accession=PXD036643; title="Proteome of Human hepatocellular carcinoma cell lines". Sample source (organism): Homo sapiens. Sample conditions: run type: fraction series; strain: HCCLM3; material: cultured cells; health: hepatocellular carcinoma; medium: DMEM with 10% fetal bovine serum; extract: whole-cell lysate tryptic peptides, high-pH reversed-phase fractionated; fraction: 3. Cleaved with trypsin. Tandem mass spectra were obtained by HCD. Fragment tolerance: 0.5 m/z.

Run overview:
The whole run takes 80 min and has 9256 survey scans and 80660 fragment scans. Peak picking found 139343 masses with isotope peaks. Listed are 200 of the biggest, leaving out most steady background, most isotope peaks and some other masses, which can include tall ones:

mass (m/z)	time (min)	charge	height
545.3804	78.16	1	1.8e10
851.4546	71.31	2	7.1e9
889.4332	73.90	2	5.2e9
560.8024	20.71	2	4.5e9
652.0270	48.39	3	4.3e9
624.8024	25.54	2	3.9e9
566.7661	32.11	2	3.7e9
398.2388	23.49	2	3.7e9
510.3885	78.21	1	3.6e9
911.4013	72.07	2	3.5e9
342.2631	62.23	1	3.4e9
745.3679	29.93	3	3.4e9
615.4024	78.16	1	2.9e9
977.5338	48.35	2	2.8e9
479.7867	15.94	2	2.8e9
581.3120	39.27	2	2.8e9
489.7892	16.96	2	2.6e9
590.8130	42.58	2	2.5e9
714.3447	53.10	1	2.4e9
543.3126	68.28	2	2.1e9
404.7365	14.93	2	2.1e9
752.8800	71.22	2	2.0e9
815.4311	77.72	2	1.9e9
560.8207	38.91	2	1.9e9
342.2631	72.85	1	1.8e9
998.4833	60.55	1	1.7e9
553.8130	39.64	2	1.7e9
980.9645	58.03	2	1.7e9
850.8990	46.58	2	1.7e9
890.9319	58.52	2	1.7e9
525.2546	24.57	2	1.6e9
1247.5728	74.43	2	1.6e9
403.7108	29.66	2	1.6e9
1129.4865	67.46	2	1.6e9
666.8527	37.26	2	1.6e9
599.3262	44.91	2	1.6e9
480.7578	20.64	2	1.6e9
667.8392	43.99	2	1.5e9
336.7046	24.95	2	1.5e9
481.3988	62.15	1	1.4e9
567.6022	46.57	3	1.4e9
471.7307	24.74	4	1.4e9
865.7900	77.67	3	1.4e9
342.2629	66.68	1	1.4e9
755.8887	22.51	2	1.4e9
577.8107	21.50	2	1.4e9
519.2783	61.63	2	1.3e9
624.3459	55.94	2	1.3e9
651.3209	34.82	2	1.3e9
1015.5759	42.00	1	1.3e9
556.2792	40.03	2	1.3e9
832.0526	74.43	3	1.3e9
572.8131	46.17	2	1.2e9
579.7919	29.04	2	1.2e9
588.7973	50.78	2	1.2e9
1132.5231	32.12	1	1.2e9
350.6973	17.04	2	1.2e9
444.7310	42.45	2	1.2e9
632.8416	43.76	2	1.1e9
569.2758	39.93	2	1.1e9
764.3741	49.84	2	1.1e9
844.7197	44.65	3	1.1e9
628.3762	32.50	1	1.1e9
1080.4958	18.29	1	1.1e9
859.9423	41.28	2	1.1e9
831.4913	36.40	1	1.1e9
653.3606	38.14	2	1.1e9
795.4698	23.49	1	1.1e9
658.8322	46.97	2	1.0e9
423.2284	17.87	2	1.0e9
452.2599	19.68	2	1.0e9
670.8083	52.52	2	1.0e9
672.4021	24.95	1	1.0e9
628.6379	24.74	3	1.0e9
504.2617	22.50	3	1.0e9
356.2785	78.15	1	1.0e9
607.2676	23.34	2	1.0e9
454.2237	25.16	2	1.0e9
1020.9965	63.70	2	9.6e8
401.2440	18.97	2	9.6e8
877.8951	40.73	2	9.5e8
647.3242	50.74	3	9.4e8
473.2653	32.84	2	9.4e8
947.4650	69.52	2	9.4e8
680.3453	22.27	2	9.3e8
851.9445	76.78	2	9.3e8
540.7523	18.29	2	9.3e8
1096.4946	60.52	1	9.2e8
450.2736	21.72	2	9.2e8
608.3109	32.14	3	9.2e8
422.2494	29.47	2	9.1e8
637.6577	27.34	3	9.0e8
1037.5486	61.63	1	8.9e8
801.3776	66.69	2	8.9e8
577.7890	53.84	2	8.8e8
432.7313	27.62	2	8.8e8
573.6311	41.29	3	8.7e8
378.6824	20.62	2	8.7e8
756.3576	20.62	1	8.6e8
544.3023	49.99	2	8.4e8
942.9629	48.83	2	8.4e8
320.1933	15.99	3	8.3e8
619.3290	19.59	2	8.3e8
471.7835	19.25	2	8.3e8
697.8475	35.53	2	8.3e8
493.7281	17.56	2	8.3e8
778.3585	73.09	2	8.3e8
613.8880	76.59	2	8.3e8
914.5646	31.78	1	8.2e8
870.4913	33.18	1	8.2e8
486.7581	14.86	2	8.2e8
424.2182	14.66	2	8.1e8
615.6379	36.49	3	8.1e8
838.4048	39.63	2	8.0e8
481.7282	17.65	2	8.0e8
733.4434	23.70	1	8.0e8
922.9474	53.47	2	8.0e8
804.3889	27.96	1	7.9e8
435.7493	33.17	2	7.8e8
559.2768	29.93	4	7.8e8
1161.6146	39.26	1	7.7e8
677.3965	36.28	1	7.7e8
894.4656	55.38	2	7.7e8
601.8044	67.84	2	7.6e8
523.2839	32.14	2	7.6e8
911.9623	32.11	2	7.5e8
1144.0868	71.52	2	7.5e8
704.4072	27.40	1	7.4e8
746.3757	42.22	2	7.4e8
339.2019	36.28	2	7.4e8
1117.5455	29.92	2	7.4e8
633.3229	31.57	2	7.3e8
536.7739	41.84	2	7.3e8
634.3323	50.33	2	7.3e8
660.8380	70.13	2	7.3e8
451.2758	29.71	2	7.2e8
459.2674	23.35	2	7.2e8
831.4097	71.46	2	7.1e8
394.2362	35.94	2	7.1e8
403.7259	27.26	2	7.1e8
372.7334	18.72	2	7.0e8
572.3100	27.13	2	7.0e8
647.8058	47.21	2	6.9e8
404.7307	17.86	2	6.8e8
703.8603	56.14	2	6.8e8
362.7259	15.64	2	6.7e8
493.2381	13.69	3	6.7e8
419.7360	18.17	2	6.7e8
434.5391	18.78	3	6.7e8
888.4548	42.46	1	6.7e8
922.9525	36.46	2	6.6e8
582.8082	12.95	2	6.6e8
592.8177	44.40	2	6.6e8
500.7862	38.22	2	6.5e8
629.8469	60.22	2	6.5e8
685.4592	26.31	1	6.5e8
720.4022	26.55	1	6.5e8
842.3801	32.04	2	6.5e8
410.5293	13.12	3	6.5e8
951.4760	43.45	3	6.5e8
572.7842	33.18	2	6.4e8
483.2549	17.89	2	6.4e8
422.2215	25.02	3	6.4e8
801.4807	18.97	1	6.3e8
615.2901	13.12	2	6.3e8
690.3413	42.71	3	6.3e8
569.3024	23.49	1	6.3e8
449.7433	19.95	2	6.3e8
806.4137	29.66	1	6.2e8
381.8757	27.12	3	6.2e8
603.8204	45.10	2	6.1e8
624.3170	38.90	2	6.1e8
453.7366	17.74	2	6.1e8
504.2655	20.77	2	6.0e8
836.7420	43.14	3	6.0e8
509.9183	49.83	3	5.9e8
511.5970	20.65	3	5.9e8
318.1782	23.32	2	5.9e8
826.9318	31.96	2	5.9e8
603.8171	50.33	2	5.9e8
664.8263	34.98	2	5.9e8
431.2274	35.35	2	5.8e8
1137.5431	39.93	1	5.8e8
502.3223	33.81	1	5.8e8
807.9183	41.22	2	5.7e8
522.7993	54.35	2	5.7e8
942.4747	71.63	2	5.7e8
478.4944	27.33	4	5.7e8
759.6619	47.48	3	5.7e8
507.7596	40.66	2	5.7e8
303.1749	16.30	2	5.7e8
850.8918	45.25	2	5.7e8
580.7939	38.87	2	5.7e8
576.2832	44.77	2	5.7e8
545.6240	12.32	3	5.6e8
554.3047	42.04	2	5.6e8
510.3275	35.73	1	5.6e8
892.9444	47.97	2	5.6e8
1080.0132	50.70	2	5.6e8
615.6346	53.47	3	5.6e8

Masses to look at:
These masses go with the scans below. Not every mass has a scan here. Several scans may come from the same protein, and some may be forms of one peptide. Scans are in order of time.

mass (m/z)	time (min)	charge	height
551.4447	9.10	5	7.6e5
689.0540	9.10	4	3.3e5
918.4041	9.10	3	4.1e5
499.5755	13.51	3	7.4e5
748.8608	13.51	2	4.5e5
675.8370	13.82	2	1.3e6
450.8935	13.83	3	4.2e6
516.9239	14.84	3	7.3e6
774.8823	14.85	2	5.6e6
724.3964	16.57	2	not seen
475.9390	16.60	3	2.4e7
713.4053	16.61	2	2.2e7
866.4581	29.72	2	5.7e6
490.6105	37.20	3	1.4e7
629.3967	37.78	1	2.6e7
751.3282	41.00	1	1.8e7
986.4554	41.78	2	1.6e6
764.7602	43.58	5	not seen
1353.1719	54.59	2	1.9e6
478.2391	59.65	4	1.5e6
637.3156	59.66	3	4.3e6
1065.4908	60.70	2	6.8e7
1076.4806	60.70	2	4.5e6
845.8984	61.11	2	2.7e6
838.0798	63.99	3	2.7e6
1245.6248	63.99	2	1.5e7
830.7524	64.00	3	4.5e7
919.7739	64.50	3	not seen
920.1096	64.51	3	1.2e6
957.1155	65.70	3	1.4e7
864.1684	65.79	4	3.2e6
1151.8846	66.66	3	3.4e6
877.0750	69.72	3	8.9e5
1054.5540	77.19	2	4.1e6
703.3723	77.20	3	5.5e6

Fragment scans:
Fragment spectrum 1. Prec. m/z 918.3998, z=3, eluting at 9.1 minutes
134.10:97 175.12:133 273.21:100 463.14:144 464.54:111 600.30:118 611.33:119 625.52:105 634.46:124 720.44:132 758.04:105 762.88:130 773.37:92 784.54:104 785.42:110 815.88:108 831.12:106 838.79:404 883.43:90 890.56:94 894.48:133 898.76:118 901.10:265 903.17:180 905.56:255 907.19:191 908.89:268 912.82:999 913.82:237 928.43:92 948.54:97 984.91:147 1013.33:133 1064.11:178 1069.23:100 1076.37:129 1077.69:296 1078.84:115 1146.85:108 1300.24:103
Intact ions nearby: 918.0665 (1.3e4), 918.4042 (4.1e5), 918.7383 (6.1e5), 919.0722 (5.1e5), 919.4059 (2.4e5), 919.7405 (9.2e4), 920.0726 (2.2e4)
Peak identities: {"175.12": "y1", "273.21": "b3", "463.14": "y5", "600.30": "y6", "785.42": "y8", "894.48": "b19-H2O²⁺", "912.82": "precursor-H2O³⁺", "928.43": "b9-NH3", "948.54": "y9", "984.91": "b20²⁺", "1013.33": "b21²⁺", "1076.37": "y22²⁺", "1077.69": "b22²⁺"}
Assignment: SGQSSRGERHGSSSGSSSSYGQHGSGSR, 0.90
Source protein: Hornerin (HRNR, Q86YZ3), a common contaminant

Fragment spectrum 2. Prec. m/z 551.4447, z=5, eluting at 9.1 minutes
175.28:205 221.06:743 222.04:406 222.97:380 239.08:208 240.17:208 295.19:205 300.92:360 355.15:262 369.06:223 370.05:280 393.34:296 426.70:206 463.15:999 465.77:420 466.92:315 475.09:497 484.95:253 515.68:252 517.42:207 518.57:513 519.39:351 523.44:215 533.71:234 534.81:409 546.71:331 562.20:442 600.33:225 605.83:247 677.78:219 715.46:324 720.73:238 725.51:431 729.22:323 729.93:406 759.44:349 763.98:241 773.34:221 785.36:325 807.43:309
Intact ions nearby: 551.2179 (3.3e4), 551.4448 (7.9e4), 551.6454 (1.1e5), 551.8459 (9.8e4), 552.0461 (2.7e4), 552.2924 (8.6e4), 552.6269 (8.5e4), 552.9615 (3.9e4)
The same neutral mass as scan 1, in a different charge state and at about the same time. Recurring here: scan 1's y1, y5, y6 and y8.
Peak identities: {"175.28": "y1", "393.34": "y8²⁺", "463.15": "y5", "515.68": "b16³⁺", "600.33": "y6", "677.78": "y14²⁺", "729.22": "b15²⁺", "773.34": "b16²⁺", "785.36": "y8"}
Assignment: SGQSSRGERHGSSSGSSSSYGQHGSGSR, 0.90
Source protein: Hornerin (HRNR, Q86YZ3), a common contaminant

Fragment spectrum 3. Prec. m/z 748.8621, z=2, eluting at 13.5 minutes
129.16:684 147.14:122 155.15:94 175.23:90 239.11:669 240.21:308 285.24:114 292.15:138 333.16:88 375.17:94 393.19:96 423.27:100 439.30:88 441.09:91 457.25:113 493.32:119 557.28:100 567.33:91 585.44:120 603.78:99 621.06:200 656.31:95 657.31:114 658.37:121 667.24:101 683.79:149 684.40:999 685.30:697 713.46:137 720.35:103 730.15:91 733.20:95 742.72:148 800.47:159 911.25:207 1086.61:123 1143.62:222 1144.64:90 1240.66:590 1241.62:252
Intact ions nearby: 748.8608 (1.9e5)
Peak identities: {"129.16": "y1-H2O", "147.14": "y1", "239.11": "b2-H2O", "333.16": "y3", "493.32": "y4", "621.06": "y12²⁺", "656.31": "y5", "713.46": "y6", "800.47": "y7", "1086.61": "y10", "1143.62": "y11", "1144.64": "y11 iso1", "1240.66": "y12", "1241.62": "y12 iso1"}
Assignment: QKPGGTQSGYC[+57.0215]SVK, 0.99
Source protein: Transcriptional-regulating factor 1 (TRERF1, Q96PN7)

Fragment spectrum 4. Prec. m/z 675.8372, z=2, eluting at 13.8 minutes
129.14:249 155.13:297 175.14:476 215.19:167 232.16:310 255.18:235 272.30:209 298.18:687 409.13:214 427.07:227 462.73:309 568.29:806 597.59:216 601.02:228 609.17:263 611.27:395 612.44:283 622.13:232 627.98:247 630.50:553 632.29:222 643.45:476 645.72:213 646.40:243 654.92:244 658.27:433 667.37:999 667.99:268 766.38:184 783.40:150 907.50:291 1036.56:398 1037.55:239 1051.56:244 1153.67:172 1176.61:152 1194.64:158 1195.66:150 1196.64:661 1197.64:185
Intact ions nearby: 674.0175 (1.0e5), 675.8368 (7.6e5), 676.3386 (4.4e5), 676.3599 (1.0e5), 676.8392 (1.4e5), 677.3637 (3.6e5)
Peak identities: {"175.14": "y1", "255.18": "y2-NH3", "272.30": "y2", "298.18": "b2", "409.13": "b3-H2O", "427.07": "b3", "462.73": "y9²⁺", "568.29": "y6", "609.17": "b5-H2O", "766.38": "b6-NH3", "783.40": "b6", "907.50": "y9-NH3", "1051.56": "a10", "1176.61": "b11"}
Assignment: HC[+57.0215]ESLRPGAAPR, 0.90
Source protein: Cytochrome P450 1B1 (CYP1B1, Q16678)

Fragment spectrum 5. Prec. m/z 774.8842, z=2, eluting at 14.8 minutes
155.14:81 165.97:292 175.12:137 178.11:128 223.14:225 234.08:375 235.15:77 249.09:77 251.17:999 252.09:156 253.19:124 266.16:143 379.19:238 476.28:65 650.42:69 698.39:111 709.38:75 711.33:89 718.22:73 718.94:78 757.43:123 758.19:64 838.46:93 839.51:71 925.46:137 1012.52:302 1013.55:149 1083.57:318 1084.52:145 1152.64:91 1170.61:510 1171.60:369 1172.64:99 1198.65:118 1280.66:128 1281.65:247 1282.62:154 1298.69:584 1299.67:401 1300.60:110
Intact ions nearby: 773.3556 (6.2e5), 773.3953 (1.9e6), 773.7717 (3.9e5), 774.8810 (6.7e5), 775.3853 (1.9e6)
Peak identities: {"175.12": "y1", "223.14": "a2", "251.17": "b2", "379.19": "b3", "476.28": "y4", "650.42": "y6", "709.38": "y14-H2O²⁺", "711.33": "b7", "718.22": "y14²⁺", "838.46": "y8", "925.46": "y9", "1012.52": "y10", "1013.55": "y10 iso1", "1083.57": "y11", "1084.52": "y11 iso1", "1152.64": "y12-H2O", "1170.61": "y12", "1171.60": "y12 iso1", "1280.66": "y13-H2O", "1281.65": "y13-NH3", "1282.62": "y13-NH3 iso1", "1298.69": "y13", "1299.67": "y13 iso1"}
Assignment: LHQSASSSTSSLSTR, 0.99
Source protein: Rho guanine nucleotide exchange factor 11 (ARHGEF11, O15085)

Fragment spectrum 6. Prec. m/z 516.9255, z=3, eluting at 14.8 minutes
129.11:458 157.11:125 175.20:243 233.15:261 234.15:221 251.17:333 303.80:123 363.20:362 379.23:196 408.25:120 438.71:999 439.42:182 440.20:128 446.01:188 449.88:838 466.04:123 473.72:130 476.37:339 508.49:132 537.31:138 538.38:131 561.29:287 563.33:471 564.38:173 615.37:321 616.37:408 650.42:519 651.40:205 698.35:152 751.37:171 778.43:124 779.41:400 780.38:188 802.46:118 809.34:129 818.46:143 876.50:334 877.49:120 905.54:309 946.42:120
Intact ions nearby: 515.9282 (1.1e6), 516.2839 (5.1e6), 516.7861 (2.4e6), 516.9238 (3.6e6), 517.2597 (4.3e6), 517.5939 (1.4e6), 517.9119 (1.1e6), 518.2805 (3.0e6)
Same neutral mass as scan 5, at another charge and at about the same time. Shared peaks include that scan's b2, b3, y1, y4 and y6.
Peak identities: {"157.11": "y1-H2O", "175.20": "y1", "233.15": "b2-H2O", "251.17": "b2", "363.20": "y3", "379.23": "b3", "476.37": "y4", "537.31": "b5 or b11²⁺", "563.33": "y5", "564.38": "y5 iso1", "650.42": "y6", "651.40": "y6 iso1", "751.37": "y7"}
Assignment: LHQSASSSTSSLSTR, 0.99
Source protein: Rho guanine nucleotide exchange factor 11 (ARHGEF11, O15085)

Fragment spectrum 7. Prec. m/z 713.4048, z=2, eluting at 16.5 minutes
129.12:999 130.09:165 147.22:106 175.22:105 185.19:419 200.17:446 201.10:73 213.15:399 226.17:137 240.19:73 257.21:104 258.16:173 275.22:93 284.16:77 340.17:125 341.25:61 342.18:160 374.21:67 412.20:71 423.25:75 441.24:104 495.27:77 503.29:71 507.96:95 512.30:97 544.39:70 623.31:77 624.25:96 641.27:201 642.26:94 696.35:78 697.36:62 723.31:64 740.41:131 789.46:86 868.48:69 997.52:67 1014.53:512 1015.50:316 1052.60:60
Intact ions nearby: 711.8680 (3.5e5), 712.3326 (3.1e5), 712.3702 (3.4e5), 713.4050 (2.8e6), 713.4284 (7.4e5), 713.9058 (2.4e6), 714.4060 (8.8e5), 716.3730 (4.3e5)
Peak identities: {"129.12": "y1-H2O", "147.22": "y1", "185.19": "a2", "213.15": "b2", "257.21": "y2-H2O", "258.16": "y2-NH3", "275.22": "y2", "284.16": "b3", "374.21": "y3", "412.20": "b4", "503.29": "y4", "507.96": "y9²⁺", "789.46": "y7", "997.52": "y9-NH3", "1014.53": "y9", "1015.50": "y9 iso1", "1052.60": "b10"}
Assignment: VLAKPQNTAEVQK, 0.99
Source protein: Poliovirus receptor (PVR, P15151)

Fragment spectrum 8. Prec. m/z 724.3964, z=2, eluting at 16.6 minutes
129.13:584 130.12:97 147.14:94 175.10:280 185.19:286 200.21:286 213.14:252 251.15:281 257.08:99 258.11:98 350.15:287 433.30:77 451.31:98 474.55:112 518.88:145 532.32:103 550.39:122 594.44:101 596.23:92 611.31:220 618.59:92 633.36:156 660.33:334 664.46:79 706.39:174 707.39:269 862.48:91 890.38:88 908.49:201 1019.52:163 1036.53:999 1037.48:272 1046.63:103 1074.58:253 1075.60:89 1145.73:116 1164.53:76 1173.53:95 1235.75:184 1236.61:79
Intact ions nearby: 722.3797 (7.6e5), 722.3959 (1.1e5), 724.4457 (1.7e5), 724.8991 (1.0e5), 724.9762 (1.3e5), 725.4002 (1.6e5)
Against scan 7, the neutral mass is about 21.98 Da heavier. Recurring here: scan 7's b2 and y1. Shifted by that mass, divided by the ion's charge: scan 7's b10 to 1074.58, y9 to 1036.53, y9²⁺ to 518.88.
Peak identities: {"129.13": "y1-H2O", "147.14": "y1", "185.19": "a2", "213.14": "b2", "257.08": "y2-H2O", "518.88": "y9²⁺", "596.23": "y5", "618.59": "y11²⁺", "1019.52": "y9-NH3", "1036.53": "y9", "1037.48": "y9 iso1", "1046.63": "a10", "1074.58": "b10", "1075.60": "b10 iso1", "1164.53": "y10", "1173.53": "b11", "1235.75": "y11", "1236.61": "y11 iso1"}
Assignment: VLAKPQNTAEVQK with a sodium ion in place of a proton (+21.982 Da) (unlocalised), 0.90
Source protein: Poliovirus receptor (PVR, P15151)

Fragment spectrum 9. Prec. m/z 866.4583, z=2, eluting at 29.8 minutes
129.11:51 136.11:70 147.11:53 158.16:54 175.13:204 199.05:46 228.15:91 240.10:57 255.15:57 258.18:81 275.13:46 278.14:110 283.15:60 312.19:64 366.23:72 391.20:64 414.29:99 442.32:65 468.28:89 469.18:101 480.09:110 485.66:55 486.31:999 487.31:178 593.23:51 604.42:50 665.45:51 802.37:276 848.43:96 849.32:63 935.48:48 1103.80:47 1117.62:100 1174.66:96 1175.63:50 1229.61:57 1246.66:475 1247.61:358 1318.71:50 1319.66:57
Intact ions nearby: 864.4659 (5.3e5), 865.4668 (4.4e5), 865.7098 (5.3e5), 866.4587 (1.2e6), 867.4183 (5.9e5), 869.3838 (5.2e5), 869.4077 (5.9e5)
Peak identities: {"158.16": "y1-NH3", "175.13": "y1", "240.10": "b2-H2O", "258.18": "b2", "414.29": "b3", "468.28": "y4-H2O or b9²⁺", "486.31": "y4", "487.31": "y4 iso1", "802.37": "y15²⁺", "935.48": "b9", "1229.61": "b12-NH3", "1246.66": "b12", "1247.61": "b12 iso1", "1318.71": "y13"}
Assignment: EQRPAPNAAPVDPTLR, 0.90
Source protein: Parafibromin (CDC73, Q6P1J9)

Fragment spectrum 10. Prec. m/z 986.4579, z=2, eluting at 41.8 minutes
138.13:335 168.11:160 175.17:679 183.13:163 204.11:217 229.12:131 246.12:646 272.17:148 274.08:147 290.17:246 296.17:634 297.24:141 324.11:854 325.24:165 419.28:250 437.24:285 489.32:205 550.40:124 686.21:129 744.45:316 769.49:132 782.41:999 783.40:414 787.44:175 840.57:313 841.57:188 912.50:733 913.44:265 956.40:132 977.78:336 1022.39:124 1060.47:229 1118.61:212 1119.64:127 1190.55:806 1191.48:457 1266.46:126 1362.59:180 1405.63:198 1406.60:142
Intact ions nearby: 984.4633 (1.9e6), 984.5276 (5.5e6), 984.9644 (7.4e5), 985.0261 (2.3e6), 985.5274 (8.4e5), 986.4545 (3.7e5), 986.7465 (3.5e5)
Peak identities: {"175.17": "y1", "229.12": "y2-NH3", "246.12": "y2", "296.17": "a2", "324.11": "b2", "419.28": "b3-H2O", "437.24": "b3", "550.40": "b4", "782.41": "y7", "783.40": "y7 iso1", "912.50": "b7", "913.44": "b7 iso1", "977.78": "precursor-H2O²⁺", "1060.47": "y9", "1190.55": "b9", "1191.48": "b9 iso1", "1405.63": "y12-NH3", "1406.60": "y12-NH3 iso1"}
Assignment: HWILPQDYDHAQAEAR plus a sodium ion in place of a proton (+21.982 Da), site not determined, 0.40
Source protein: Reticulocalbin-1 (RCN1, Q15293), if the peptide is right

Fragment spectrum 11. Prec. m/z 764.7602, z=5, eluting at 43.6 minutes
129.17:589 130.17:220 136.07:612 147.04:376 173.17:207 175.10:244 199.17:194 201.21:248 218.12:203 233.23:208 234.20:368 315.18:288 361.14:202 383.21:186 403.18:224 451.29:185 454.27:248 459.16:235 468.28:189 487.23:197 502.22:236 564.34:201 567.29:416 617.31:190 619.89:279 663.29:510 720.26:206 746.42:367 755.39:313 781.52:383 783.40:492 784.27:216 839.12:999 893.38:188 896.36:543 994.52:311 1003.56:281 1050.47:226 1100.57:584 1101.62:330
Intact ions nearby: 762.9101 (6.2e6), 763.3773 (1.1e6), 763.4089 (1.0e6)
Peak identities: {"129.17": "y1-H2O", "136.07": "imm Y", "147.04": "y1", "175.10": "y3²⁺", "199.17": "b2", "234.20": "y2", "567.29": "b5", "619.89": "b11²⁺", "663.29": "y6", "781.52": "b14²⁺", "783.40": "b7", "784.27": "b7 iso1", "839.12": "b15²⁺", "896.36": "b8 or b16²⁺", "994.52": "y9", "1003.56": "b18²⁺"}
Assignment: VVRPDSELGERPPEDNQSFQYDHEAFLGKEDSK via the M+1 peak, 0.60; else VVRPDSELGERPPEDN[+0.9840]QSFQYDHEAFLGKEDSK, 0.10; else VVRPDSELGERPPEDNQSFQ[+0.9840]YDHEAFLGKEDSK, 0.10
Source protein: Reticulocalbin-1 (RCN1, Q15293), if the peptide is right

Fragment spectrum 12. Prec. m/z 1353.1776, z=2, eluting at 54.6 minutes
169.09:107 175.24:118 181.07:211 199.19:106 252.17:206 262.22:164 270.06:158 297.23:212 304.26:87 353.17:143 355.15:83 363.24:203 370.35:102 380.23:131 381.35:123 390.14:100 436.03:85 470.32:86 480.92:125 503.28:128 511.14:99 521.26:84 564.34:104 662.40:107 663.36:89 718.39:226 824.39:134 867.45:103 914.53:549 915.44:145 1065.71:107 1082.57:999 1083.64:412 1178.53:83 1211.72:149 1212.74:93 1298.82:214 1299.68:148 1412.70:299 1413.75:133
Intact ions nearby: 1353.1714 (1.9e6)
Peak identities: {"175.24": "y1", "262.22": "y2", "270.06": "a3", "390.14": "y3", "470.32": "b5", "503.28": "y4", "718.39": "y6", "914.53": "y8", "915.44": "y8 iso1", "1082.57": "y10", "1083.64": "y10 iso1", "1211.72": "y11", "1212.74": "y11 iso1", "1298.82": "y12", "1299.68": "y12 iso1", "1412.70": "y13", "1413.75": "y13 iso1"}
Assignment: EAPTAPSPAQTLENSEPAPVSQLQSR, 0.90
Source protein: Septin-9 (SEPTIN9, Q9UHD8)

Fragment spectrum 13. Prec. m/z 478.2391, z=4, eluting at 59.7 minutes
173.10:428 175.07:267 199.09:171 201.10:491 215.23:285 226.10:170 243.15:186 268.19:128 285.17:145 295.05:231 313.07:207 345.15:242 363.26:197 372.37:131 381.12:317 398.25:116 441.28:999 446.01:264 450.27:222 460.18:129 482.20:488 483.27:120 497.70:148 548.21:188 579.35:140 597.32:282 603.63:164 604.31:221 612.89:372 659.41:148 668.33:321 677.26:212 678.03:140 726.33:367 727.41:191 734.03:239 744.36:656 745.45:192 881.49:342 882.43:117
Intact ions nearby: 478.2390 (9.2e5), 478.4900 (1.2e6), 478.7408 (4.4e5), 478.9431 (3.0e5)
Peak identities: {"173.10": "y3²⁺", "175.07": "y1", "226.10": "b2-H2O", "313.07": "b3-H2O", "345.15": "y3", "441.28": "y7²⁺", "482.20": "y4", "483.27": "y4 iso1", "497.70": "y8²⁺", "548.21": "y9²⁺", "579.35": "y5-H2O or b15³⁺", "597.32": "y5", "612.89": "y10²⁺", "668.33": "b6-H2O or y11-H2O²⁺", "677.26": "y11²⁺", "726.33": "y6-H2O", "727.41": "y6-H2O iso1", "734.03": "y12²⁺", "744.36": "y6", "745.45": "y6 iso1", "881.49": "y7", "882.43": "y7 iso1"}
Assignment: ENSLLEETLHFDHAVR, 0.99
Source protein: U3 small nucleolar ribonucleoprotein protein MPP10 (MPHOSPH10, O00566)

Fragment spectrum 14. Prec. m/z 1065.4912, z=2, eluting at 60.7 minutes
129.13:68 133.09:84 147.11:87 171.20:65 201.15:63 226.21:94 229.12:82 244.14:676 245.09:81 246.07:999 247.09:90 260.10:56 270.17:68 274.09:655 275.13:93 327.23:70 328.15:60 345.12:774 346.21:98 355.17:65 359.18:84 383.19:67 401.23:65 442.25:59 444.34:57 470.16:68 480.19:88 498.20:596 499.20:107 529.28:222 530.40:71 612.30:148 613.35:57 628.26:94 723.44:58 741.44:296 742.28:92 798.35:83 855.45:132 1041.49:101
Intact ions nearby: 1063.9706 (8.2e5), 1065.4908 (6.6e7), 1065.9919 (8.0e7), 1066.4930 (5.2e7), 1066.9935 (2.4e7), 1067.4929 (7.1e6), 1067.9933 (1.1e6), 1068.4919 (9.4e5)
Peak identities: {"129.13": "y1-H2O", "133.09": "a1", "147.11": "y1", "226.21": "y2-H2O", "244.14": "y2", "246.07": "a2", "274.09": "b2", "327.23": "b3-H2O", "345.12": "b3", "359.18": "y3", "444.34": "b4", "529.28": "y5", "530.40": "y5 iso1", "612.30": "b6-H2O", "613.35": "b6-H2O iso1", "723.44": "y7-H2O", "741.44": "y7", "742.28": "y7 iso1", "855.45": "y8", "1041.49": "y9"}
Assignment: C[+57.0215]IAVGESDGSIWNPDGIDPK, 0.99
Source protein: Glutamate dehydrogenase 1, mitochondrial (GLUD1, P00367) (or a close relative)

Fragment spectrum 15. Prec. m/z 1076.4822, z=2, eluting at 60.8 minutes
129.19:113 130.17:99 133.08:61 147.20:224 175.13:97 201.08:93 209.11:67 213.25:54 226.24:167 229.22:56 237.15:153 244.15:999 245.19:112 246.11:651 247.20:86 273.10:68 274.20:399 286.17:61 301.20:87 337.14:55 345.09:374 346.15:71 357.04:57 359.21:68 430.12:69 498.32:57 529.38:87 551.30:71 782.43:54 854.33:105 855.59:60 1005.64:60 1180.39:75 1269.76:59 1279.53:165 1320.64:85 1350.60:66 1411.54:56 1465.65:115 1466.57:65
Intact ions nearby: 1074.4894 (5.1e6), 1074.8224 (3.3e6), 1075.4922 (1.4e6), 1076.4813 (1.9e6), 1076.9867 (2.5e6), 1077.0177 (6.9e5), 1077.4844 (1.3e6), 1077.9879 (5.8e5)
Peak identities: none
Assignment: no peptide assigned

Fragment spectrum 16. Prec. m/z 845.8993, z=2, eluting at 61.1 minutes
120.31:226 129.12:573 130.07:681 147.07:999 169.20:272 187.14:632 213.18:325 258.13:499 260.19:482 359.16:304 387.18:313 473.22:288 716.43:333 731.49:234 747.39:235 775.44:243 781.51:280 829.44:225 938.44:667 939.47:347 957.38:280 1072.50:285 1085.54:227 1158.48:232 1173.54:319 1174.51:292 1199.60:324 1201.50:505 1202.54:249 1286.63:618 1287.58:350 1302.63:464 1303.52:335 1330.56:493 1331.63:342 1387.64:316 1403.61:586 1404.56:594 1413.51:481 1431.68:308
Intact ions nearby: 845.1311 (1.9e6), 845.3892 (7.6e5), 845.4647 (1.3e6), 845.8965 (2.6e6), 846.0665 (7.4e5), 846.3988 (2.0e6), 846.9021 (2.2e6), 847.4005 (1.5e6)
Peak identities: none
Assignment: no reliable match

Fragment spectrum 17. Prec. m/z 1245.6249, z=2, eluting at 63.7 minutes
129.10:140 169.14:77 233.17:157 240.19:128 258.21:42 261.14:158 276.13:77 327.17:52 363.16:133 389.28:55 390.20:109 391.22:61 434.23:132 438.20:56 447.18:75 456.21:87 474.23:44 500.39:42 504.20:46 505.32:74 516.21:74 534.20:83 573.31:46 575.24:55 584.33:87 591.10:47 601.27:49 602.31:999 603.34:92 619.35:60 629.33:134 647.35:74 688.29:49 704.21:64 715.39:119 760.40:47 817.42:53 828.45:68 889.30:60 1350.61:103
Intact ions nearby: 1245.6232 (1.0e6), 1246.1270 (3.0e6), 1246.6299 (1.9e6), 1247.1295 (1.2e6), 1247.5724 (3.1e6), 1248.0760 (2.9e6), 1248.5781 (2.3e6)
Peak identities: {"129.10": "y1-H2O", "258.21": "y2-H2O", "276.13": "y2", "363.16": "y3", "434.23": "y4", "505.32": "y5", "584.33": "y6-H2O", "602.31": "y6", "603.34": "y6 iso1", "629.33": "b6-NH3", "715.39": "y7"}
Assignment: AKPYEGSILEADC[+57.0215]DILIPAASEK, 0.90
Source protein: Glutamate dehydrogenase 1, mitochondrial (GLUD1, P00367)

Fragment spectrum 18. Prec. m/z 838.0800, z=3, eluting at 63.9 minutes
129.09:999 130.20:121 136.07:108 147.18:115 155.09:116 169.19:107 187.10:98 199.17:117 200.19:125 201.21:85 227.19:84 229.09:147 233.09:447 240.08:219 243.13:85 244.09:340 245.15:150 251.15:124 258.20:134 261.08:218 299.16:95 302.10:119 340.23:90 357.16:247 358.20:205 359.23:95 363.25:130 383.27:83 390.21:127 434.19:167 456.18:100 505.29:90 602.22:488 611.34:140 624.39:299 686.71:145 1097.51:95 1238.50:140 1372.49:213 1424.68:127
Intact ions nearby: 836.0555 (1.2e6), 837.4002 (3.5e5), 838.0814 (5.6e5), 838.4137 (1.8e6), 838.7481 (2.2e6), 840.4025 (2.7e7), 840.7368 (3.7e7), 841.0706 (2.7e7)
Peak identities: {"129.09": "y1-H2O", "136.07": "imm Y", "147.18": "y1", "200.19": "b2", "258.20": "y2-H2O", "363.25": "y3", "434.19": "y4", "505.29": "y5", "602.22": "y6", "1238.50": "y11", "1424.68": "y13"}
Assignment: AKPYEGSILEADC[+57.0215]DILIPAASEK plus a sodium ion in place of a proton (+21.982 Da), site not determined, 0.40
Source protein: Glutamate dehydrogenase 1, mitochondrial (GLUD1, P00367), if the peptide is right

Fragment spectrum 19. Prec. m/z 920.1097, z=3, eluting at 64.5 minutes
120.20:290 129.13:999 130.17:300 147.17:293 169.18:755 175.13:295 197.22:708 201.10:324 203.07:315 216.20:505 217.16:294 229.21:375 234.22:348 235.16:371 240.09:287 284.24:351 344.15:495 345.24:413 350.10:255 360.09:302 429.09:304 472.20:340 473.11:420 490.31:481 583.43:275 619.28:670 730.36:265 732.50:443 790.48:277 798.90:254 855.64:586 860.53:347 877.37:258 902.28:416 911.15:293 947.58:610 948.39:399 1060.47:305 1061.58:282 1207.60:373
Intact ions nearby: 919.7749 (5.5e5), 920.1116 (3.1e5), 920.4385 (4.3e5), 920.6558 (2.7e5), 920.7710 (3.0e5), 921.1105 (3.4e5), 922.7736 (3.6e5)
Peak identities: {"120.20": "imm F", "129.13": "y1-H2O", "147.17": "y1", "216.20": "b2", "234.22": "y2", "490.31": "y4", "619.28": "y5", "732.50": "y6", "860.53": "y7", "877.37": "y23³⁺ or y15²⁺", "947.58": "y8", "948.39": "y8 iso1", "1207.60": "b11"}
Assignment: KSPVFSDEDSDLDFDISKLEQQSK via the M+1 peak, 0.90
Source protein: U3 small nucleolar ribonucleoprotein protein MPP10 (MPHOSPH10, O00566)

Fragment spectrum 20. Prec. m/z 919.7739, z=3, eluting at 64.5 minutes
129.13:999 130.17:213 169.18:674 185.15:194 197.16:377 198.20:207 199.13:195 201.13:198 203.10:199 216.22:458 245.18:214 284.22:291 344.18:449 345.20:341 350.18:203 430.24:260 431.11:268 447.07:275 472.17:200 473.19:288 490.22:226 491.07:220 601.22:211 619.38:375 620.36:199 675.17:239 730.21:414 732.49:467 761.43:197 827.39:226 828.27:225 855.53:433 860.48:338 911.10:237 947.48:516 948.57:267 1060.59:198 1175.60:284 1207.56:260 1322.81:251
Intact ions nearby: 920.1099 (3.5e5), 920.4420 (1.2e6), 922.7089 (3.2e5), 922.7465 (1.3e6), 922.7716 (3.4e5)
Peak identities: {"129.13": "y1-H2O", "216.22": "b2", "431.11": "y7²⁺", "472.17": "y4-H2O", "473.19": "y4-NH3", "490.22": "y4", "601.22": "y5-H2O", "619.38": "y5", "620.36": "y5 iso1", "732.49": "y6", "761.43": "b7", "860.48": "y7", "947.48": "y8", "948.57": "y8 iso1", "1060.59": "y9", "1175.60": "y10", "1207.56": "b11", "1322.81": "y11"}
Assignment: KSPVFSDEDSDLDFDISKLEQQSK, 0.90
Source protein: U3 small nucleolar ribonucleoprotein protein MPP10 (MPHOSPH10, O00566)

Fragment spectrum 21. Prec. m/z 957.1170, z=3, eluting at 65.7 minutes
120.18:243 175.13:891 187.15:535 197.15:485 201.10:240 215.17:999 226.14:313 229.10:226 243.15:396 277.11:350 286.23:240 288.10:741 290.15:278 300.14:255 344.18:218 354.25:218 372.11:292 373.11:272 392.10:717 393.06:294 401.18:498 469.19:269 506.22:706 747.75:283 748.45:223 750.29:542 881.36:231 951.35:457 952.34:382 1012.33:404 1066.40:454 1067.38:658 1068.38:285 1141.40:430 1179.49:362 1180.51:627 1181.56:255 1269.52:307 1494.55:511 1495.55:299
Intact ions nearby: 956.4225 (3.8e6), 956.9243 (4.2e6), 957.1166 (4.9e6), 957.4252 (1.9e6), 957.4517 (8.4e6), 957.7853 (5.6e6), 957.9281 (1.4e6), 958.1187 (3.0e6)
Peak identities: {"120.18": "imm F", "175.13": "y1", "187.15": "a2", "197.15": "b2-H2O", "201.10": "b4²⁺ or y3-H2O²⁺", "215.17": "b2", "286.23": "b3", "290.15": "y2", "401.18": "b4", "506.22": "y4", "747.75": "y12²⁺", "750.29": "y6", "951.35": "precursor-H2O³⁺", "1012.33": "y8", "1141.40": "y9", "1269.52": "y10", "1494.55": "y12", "1495.55": "y12 iso1"}
Assignment: ITADLLSNGIDVYPQKEFDEDSEDR, 0.90
Source protein: Septin-9 (SEPTIN9, Q9UHD8)

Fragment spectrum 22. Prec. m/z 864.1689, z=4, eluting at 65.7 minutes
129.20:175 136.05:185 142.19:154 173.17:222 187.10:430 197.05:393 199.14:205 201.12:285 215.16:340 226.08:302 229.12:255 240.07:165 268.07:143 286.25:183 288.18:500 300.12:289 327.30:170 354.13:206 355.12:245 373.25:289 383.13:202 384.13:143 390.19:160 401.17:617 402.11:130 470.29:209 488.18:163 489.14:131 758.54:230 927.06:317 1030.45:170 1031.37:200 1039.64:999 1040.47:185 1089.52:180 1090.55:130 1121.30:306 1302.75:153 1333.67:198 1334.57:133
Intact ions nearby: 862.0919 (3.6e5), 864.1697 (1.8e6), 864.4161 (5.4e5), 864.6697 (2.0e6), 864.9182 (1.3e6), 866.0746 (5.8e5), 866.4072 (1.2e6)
Peak identities: {"129.20": "y1-H2O", "136.05": "imm Y", "187.10": "a2", "201.12": "b4²⁺", "215.16": "b2", "286.25": "b3", "373.25": "y3-NH3 or a4", "390.19": "y3", "401.17": "b4", "402.11": "b4 iso1", "758.54": "y6", "927.06": "y15²⁺", "1039.64": "y17²⁺", "1089.52": "y9", "1090.55": "y9 iso1", "1121.30": "y18²⁺", "1333.67": "y11", "1334.57": "y11 iso1"}
Assignment: ITADLLSN[+0.9840]GIDVYPQKEFDEDSEDRLVNEK, 0.35
Source protein: Septin-9 (SEPTIN9, Q9UHD8), if the peptide is right

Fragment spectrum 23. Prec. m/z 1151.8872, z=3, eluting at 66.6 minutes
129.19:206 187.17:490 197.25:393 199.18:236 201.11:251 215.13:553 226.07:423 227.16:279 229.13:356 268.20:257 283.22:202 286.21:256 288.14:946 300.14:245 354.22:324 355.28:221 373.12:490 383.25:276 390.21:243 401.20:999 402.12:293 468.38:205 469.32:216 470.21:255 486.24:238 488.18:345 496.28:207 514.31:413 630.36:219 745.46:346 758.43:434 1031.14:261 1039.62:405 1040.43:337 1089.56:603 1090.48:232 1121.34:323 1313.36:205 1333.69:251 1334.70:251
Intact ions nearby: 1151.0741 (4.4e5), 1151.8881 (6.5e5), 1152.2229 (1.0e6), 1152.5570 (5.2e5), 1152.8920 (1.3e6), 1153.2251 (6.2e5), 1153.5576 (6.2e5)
Compared with scan 21, this peptide measures about 584.31 Da heavier. Recurring here: scan 21's b2, b3 and b4. Shifted by that mass, divided by the ion's charge: that scan's y12²⁺ to 1039.62 (y17²⁺ here).
Peak identities: {"129.19": "y1-H2O", "187.17": "a2", "201.11": "b4²⁺", "215.13": "b2", "268.20": "b3-H2O", "286.21": "b3", "383.25": "b4-H2O", "390.21": "y3", "401.20": "b4", "402.12": "b4 iso1", "496.28": "b5-H2O", "514.31": "b5", "758.43": "y6", "1039.62": "y17²⁺", "1089.56": "y9", "1090.48": "y9 iso1", "1121.34": "y18²⁺", "1313.36": "y22²⁺", "1333.69": "y11", "1334.70": "y11 iso1"}
Assignment: ITADLLSN[+0.9840]GIDVYPQKEFDEDSEDRLVNEK, 0.85
Source protein: Septin-9 (SEPTIN9, Q9UHD8)

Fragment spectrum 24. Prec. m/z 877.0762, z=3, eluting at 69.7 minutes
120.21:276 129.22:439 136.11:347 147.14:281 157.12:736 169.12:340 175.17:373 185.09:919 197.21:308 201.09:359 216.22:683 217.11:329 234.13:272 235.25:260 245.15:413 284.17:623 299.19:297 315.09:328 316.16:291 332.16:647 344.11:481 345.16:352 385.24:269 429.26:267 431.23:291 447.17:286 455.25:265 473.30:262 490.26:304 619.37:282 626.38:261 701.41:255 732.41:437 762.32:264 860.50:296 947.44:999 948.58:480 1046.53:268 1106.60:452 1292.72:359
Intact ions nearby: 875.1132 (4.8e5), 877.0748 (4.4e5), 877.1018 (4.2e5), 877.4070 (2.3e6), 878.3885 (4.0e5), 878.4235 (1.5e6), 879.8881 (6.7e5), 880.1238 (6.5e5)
Compared with scan 20, the neutral mass is about 128.09 Da lighter. The peaks in common include that scan's y4, y5, y6, y7 and y8.
Peak identities: {"120.21": "imm F", "147.14": "y1", "157.12": "a2", "185.09": "b2", "234.13": "y2", "284.17": "b3", "431.23": "b4", "473.30": "y4-NH3", "490.26": "y4", "619.37": "y5", "732.41": "y6", "762.32": "b7", "860.50": "y7", "947.44": "y8", "948.58": "y8 iso1"}
Assignment: SPVFSDEDSDLDFDISKLEQQSK, 0.99
Source protein: U3 small nucleolar ribonucleoprotein protein MPP10 (MPHOSPH10, O00566)

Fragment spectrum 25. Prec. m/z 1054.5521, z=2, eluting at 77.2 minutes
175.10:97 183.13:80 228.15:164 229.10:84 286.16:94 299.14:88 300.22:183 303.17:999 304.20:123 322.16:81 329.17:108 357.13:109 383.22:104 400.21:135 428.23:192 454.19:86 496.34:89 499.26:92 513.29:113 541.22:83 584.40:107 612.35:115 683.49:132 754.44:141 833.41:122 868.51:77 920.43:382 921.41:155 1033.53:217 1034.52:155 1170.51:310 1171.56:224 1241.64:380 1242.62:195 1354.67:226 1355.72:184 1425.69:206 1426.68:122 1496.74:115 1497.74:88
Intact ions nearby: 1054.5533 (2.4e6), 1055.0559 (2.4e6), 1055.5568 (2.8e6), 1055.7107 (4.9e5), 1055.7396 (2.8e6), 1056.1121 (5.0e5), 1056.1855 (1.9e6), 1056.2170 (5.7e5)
Peak identities: {"175.10": "y1", "228.15": "b3", "286.16": "y2-NH3", "303.17": "y2", "329.17": "a4", "357.13": "b4", "400.21": "a5 or y3-H2O", "428.23": "b5", "499.26": "y4-H2O", "513.29": "a6", "541.22": "b6", "584.40": "a7", "612.35": "b7", "683.49": "b8", "754.44": "b9", "833.41": "y8", "920.43": "y9", "921.41": "y9 iso1", "1033.53": "y10", "1034.52": "y10 iso1", "1170.51": "y11", "1171.56": "y11 iso1", "1241.64": "y12", "1242.62": "y12 iso1", "1354.67": "y13", "1355.72": "y13 iso1", "1425.69": "y14", "1426.68": "y14 iso1", "1496.74": "y15", "1497.74": "y15 iso1"}
Assignment: GAVEALAAALAHISGATSVDQR, 0.99
Source protein: Nucleolar RNA helicase 2 (DDX21, Q9NR30)

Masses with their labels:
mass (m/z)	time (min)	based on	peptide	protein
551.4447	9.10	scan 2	SGQSSRGERHGSSSGSSSSYGQHGSGSR	HRNR, a contaminant
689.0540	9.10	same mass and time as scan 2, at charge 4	SGQSSRGERHGSSSGSSSSYGQHGSGSR	HRNR, a contaminant
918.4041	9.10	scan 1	SGQSSRGERHGSSSGSSSSYGQHGSGSR	HRNR, a contaminant
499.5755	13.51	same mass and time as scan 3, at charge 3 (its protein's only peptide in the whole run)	QKPGGTQSGYC[+57.0215]SVK	TRERF1 (rests on one peptide)
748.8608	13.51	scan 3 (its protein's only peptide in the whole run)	QKPGGTQSGYC[+57.0215]SVK	TRERF1 (rests on one peptide)
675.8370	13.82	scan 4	HC[+57.0215]ESLRPGAAPR	CYP1B1
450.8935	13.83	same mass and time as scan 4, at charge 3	HC[+57.0215]ESLRPGAAPR	CYP1B1
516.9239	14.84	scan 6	LHQSASSSTSSLSTR	ARHGEF11
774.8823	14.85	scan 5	LHQSASSSTSSLSTR	ARHGEF11
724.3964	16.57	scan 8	VLAKPQNTAEVQK plus a sodium ion in place of a proton (+21.982 Da), site not determined	PVR
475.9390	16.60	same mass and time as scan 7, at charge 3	VLAKPQNTAEVQK	PVR
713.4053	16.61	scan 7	VLAKPQNTAEVQK	PVR
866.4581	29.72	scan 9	EQRPAPNAAPVDPTLR	CDC73
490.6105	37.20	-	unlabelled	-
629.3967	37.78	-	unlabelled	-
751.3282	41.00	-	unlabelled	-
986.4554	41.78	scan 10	HWILPQDYDHAQAEAR + a sodium ion in place of a proton (+21.982 Da) (site open) (only a guess)	RCN1, if the peptide is right
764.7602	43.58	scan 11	VVRPDSELGERPPEDNQSFQYDHEAFLGKEDSK via the M+1 peak (uncertain)	RCN1, if the peptide is right
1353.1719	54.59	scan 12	EAPTAPSPAQTLENSEPAPVSQLQSR	SEPTIN9
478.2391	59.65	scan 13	ENSLLEETLHFDHAVR	MPHOSPH10
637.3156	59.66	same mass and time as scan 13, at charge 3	ENSLLEETLHFDHAVR	MPHOSPH10
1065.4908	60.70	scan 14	C[+57.0215]IAVGESDGSIWNPDGIDPK	GLUD1 (or a close relative)
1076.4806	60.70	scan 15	unlabelled	-
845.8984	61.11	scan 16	unlabelled	-
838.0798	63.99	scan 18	AKPYEGSILEADC[+57.0215]DILIPAASEK + a sodium ion in place of a proton (+21.982 Da) (site open) (only a guess)	GLUD1, if the peptide is right
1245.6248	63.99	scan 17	AKPYEGSILEADC[+57.0215]DILIPAASEK	GLUD1
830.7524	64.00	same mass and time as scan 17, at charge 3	AKPYEGSILEADC[+57.0215]DILIPAASEK	GLUD1
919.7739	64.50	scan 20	KSPVFSDEDSDLDFDISKLEQQSK	MPHOSPH10
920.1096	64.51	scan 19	KSPVFSDEDSDLDFDISKLEQQSK via the M+1 peak	MPHOSPH10
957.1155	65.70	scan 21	ITADLLSNGIDVYPQKEFDEDSEDR	SEPTIN9
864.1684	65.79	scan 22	ITADLLSN[+0.9840]GIDVYPQKEFDEDSEDRLVNEK (only a guess)	SEPTIN9, if the peptide is right
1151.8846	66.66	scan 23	ITADLLSN[+0.9840]GIDVYPQKEFDEDSEDRLVNEK	SEPTIN9
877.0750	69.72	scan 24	SPVFSDEDSDLDFDISKLEQQSK	MPHOSPH10
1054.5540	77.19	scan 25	GAVEALAAALAHISGATSVDQR	DDX21
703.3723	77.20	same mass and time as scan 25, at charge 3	GAVEALAAALAHISGATSVDQR	DDX21

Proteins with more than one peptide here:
- Scans 12, 21 and 23: 3 peptides of Septin-9 (SEPTIN9, Q9UHD8). These scans cover residues 197-222 and 461-490 of its 586 residues. Scan 22 may belong here too.
- Scans 13, 19, 20 and 24: 3 peptides of U3 small nucleolar ribonucleoprotein protein MPP10 (MPHOSPH10, O00566). These scans cover residues 162-185 and 397-412 of its 681 residues.
- Scans 14 and 17: 2 peptides of Glutamate dehydrogenase 1, mitochondrial (GLUD1, P00367). These scans cover residues 327-346 and 364-386 of its 558 residues. 1 of the peptides could also come from a close relative. Scan 18 may belong here too.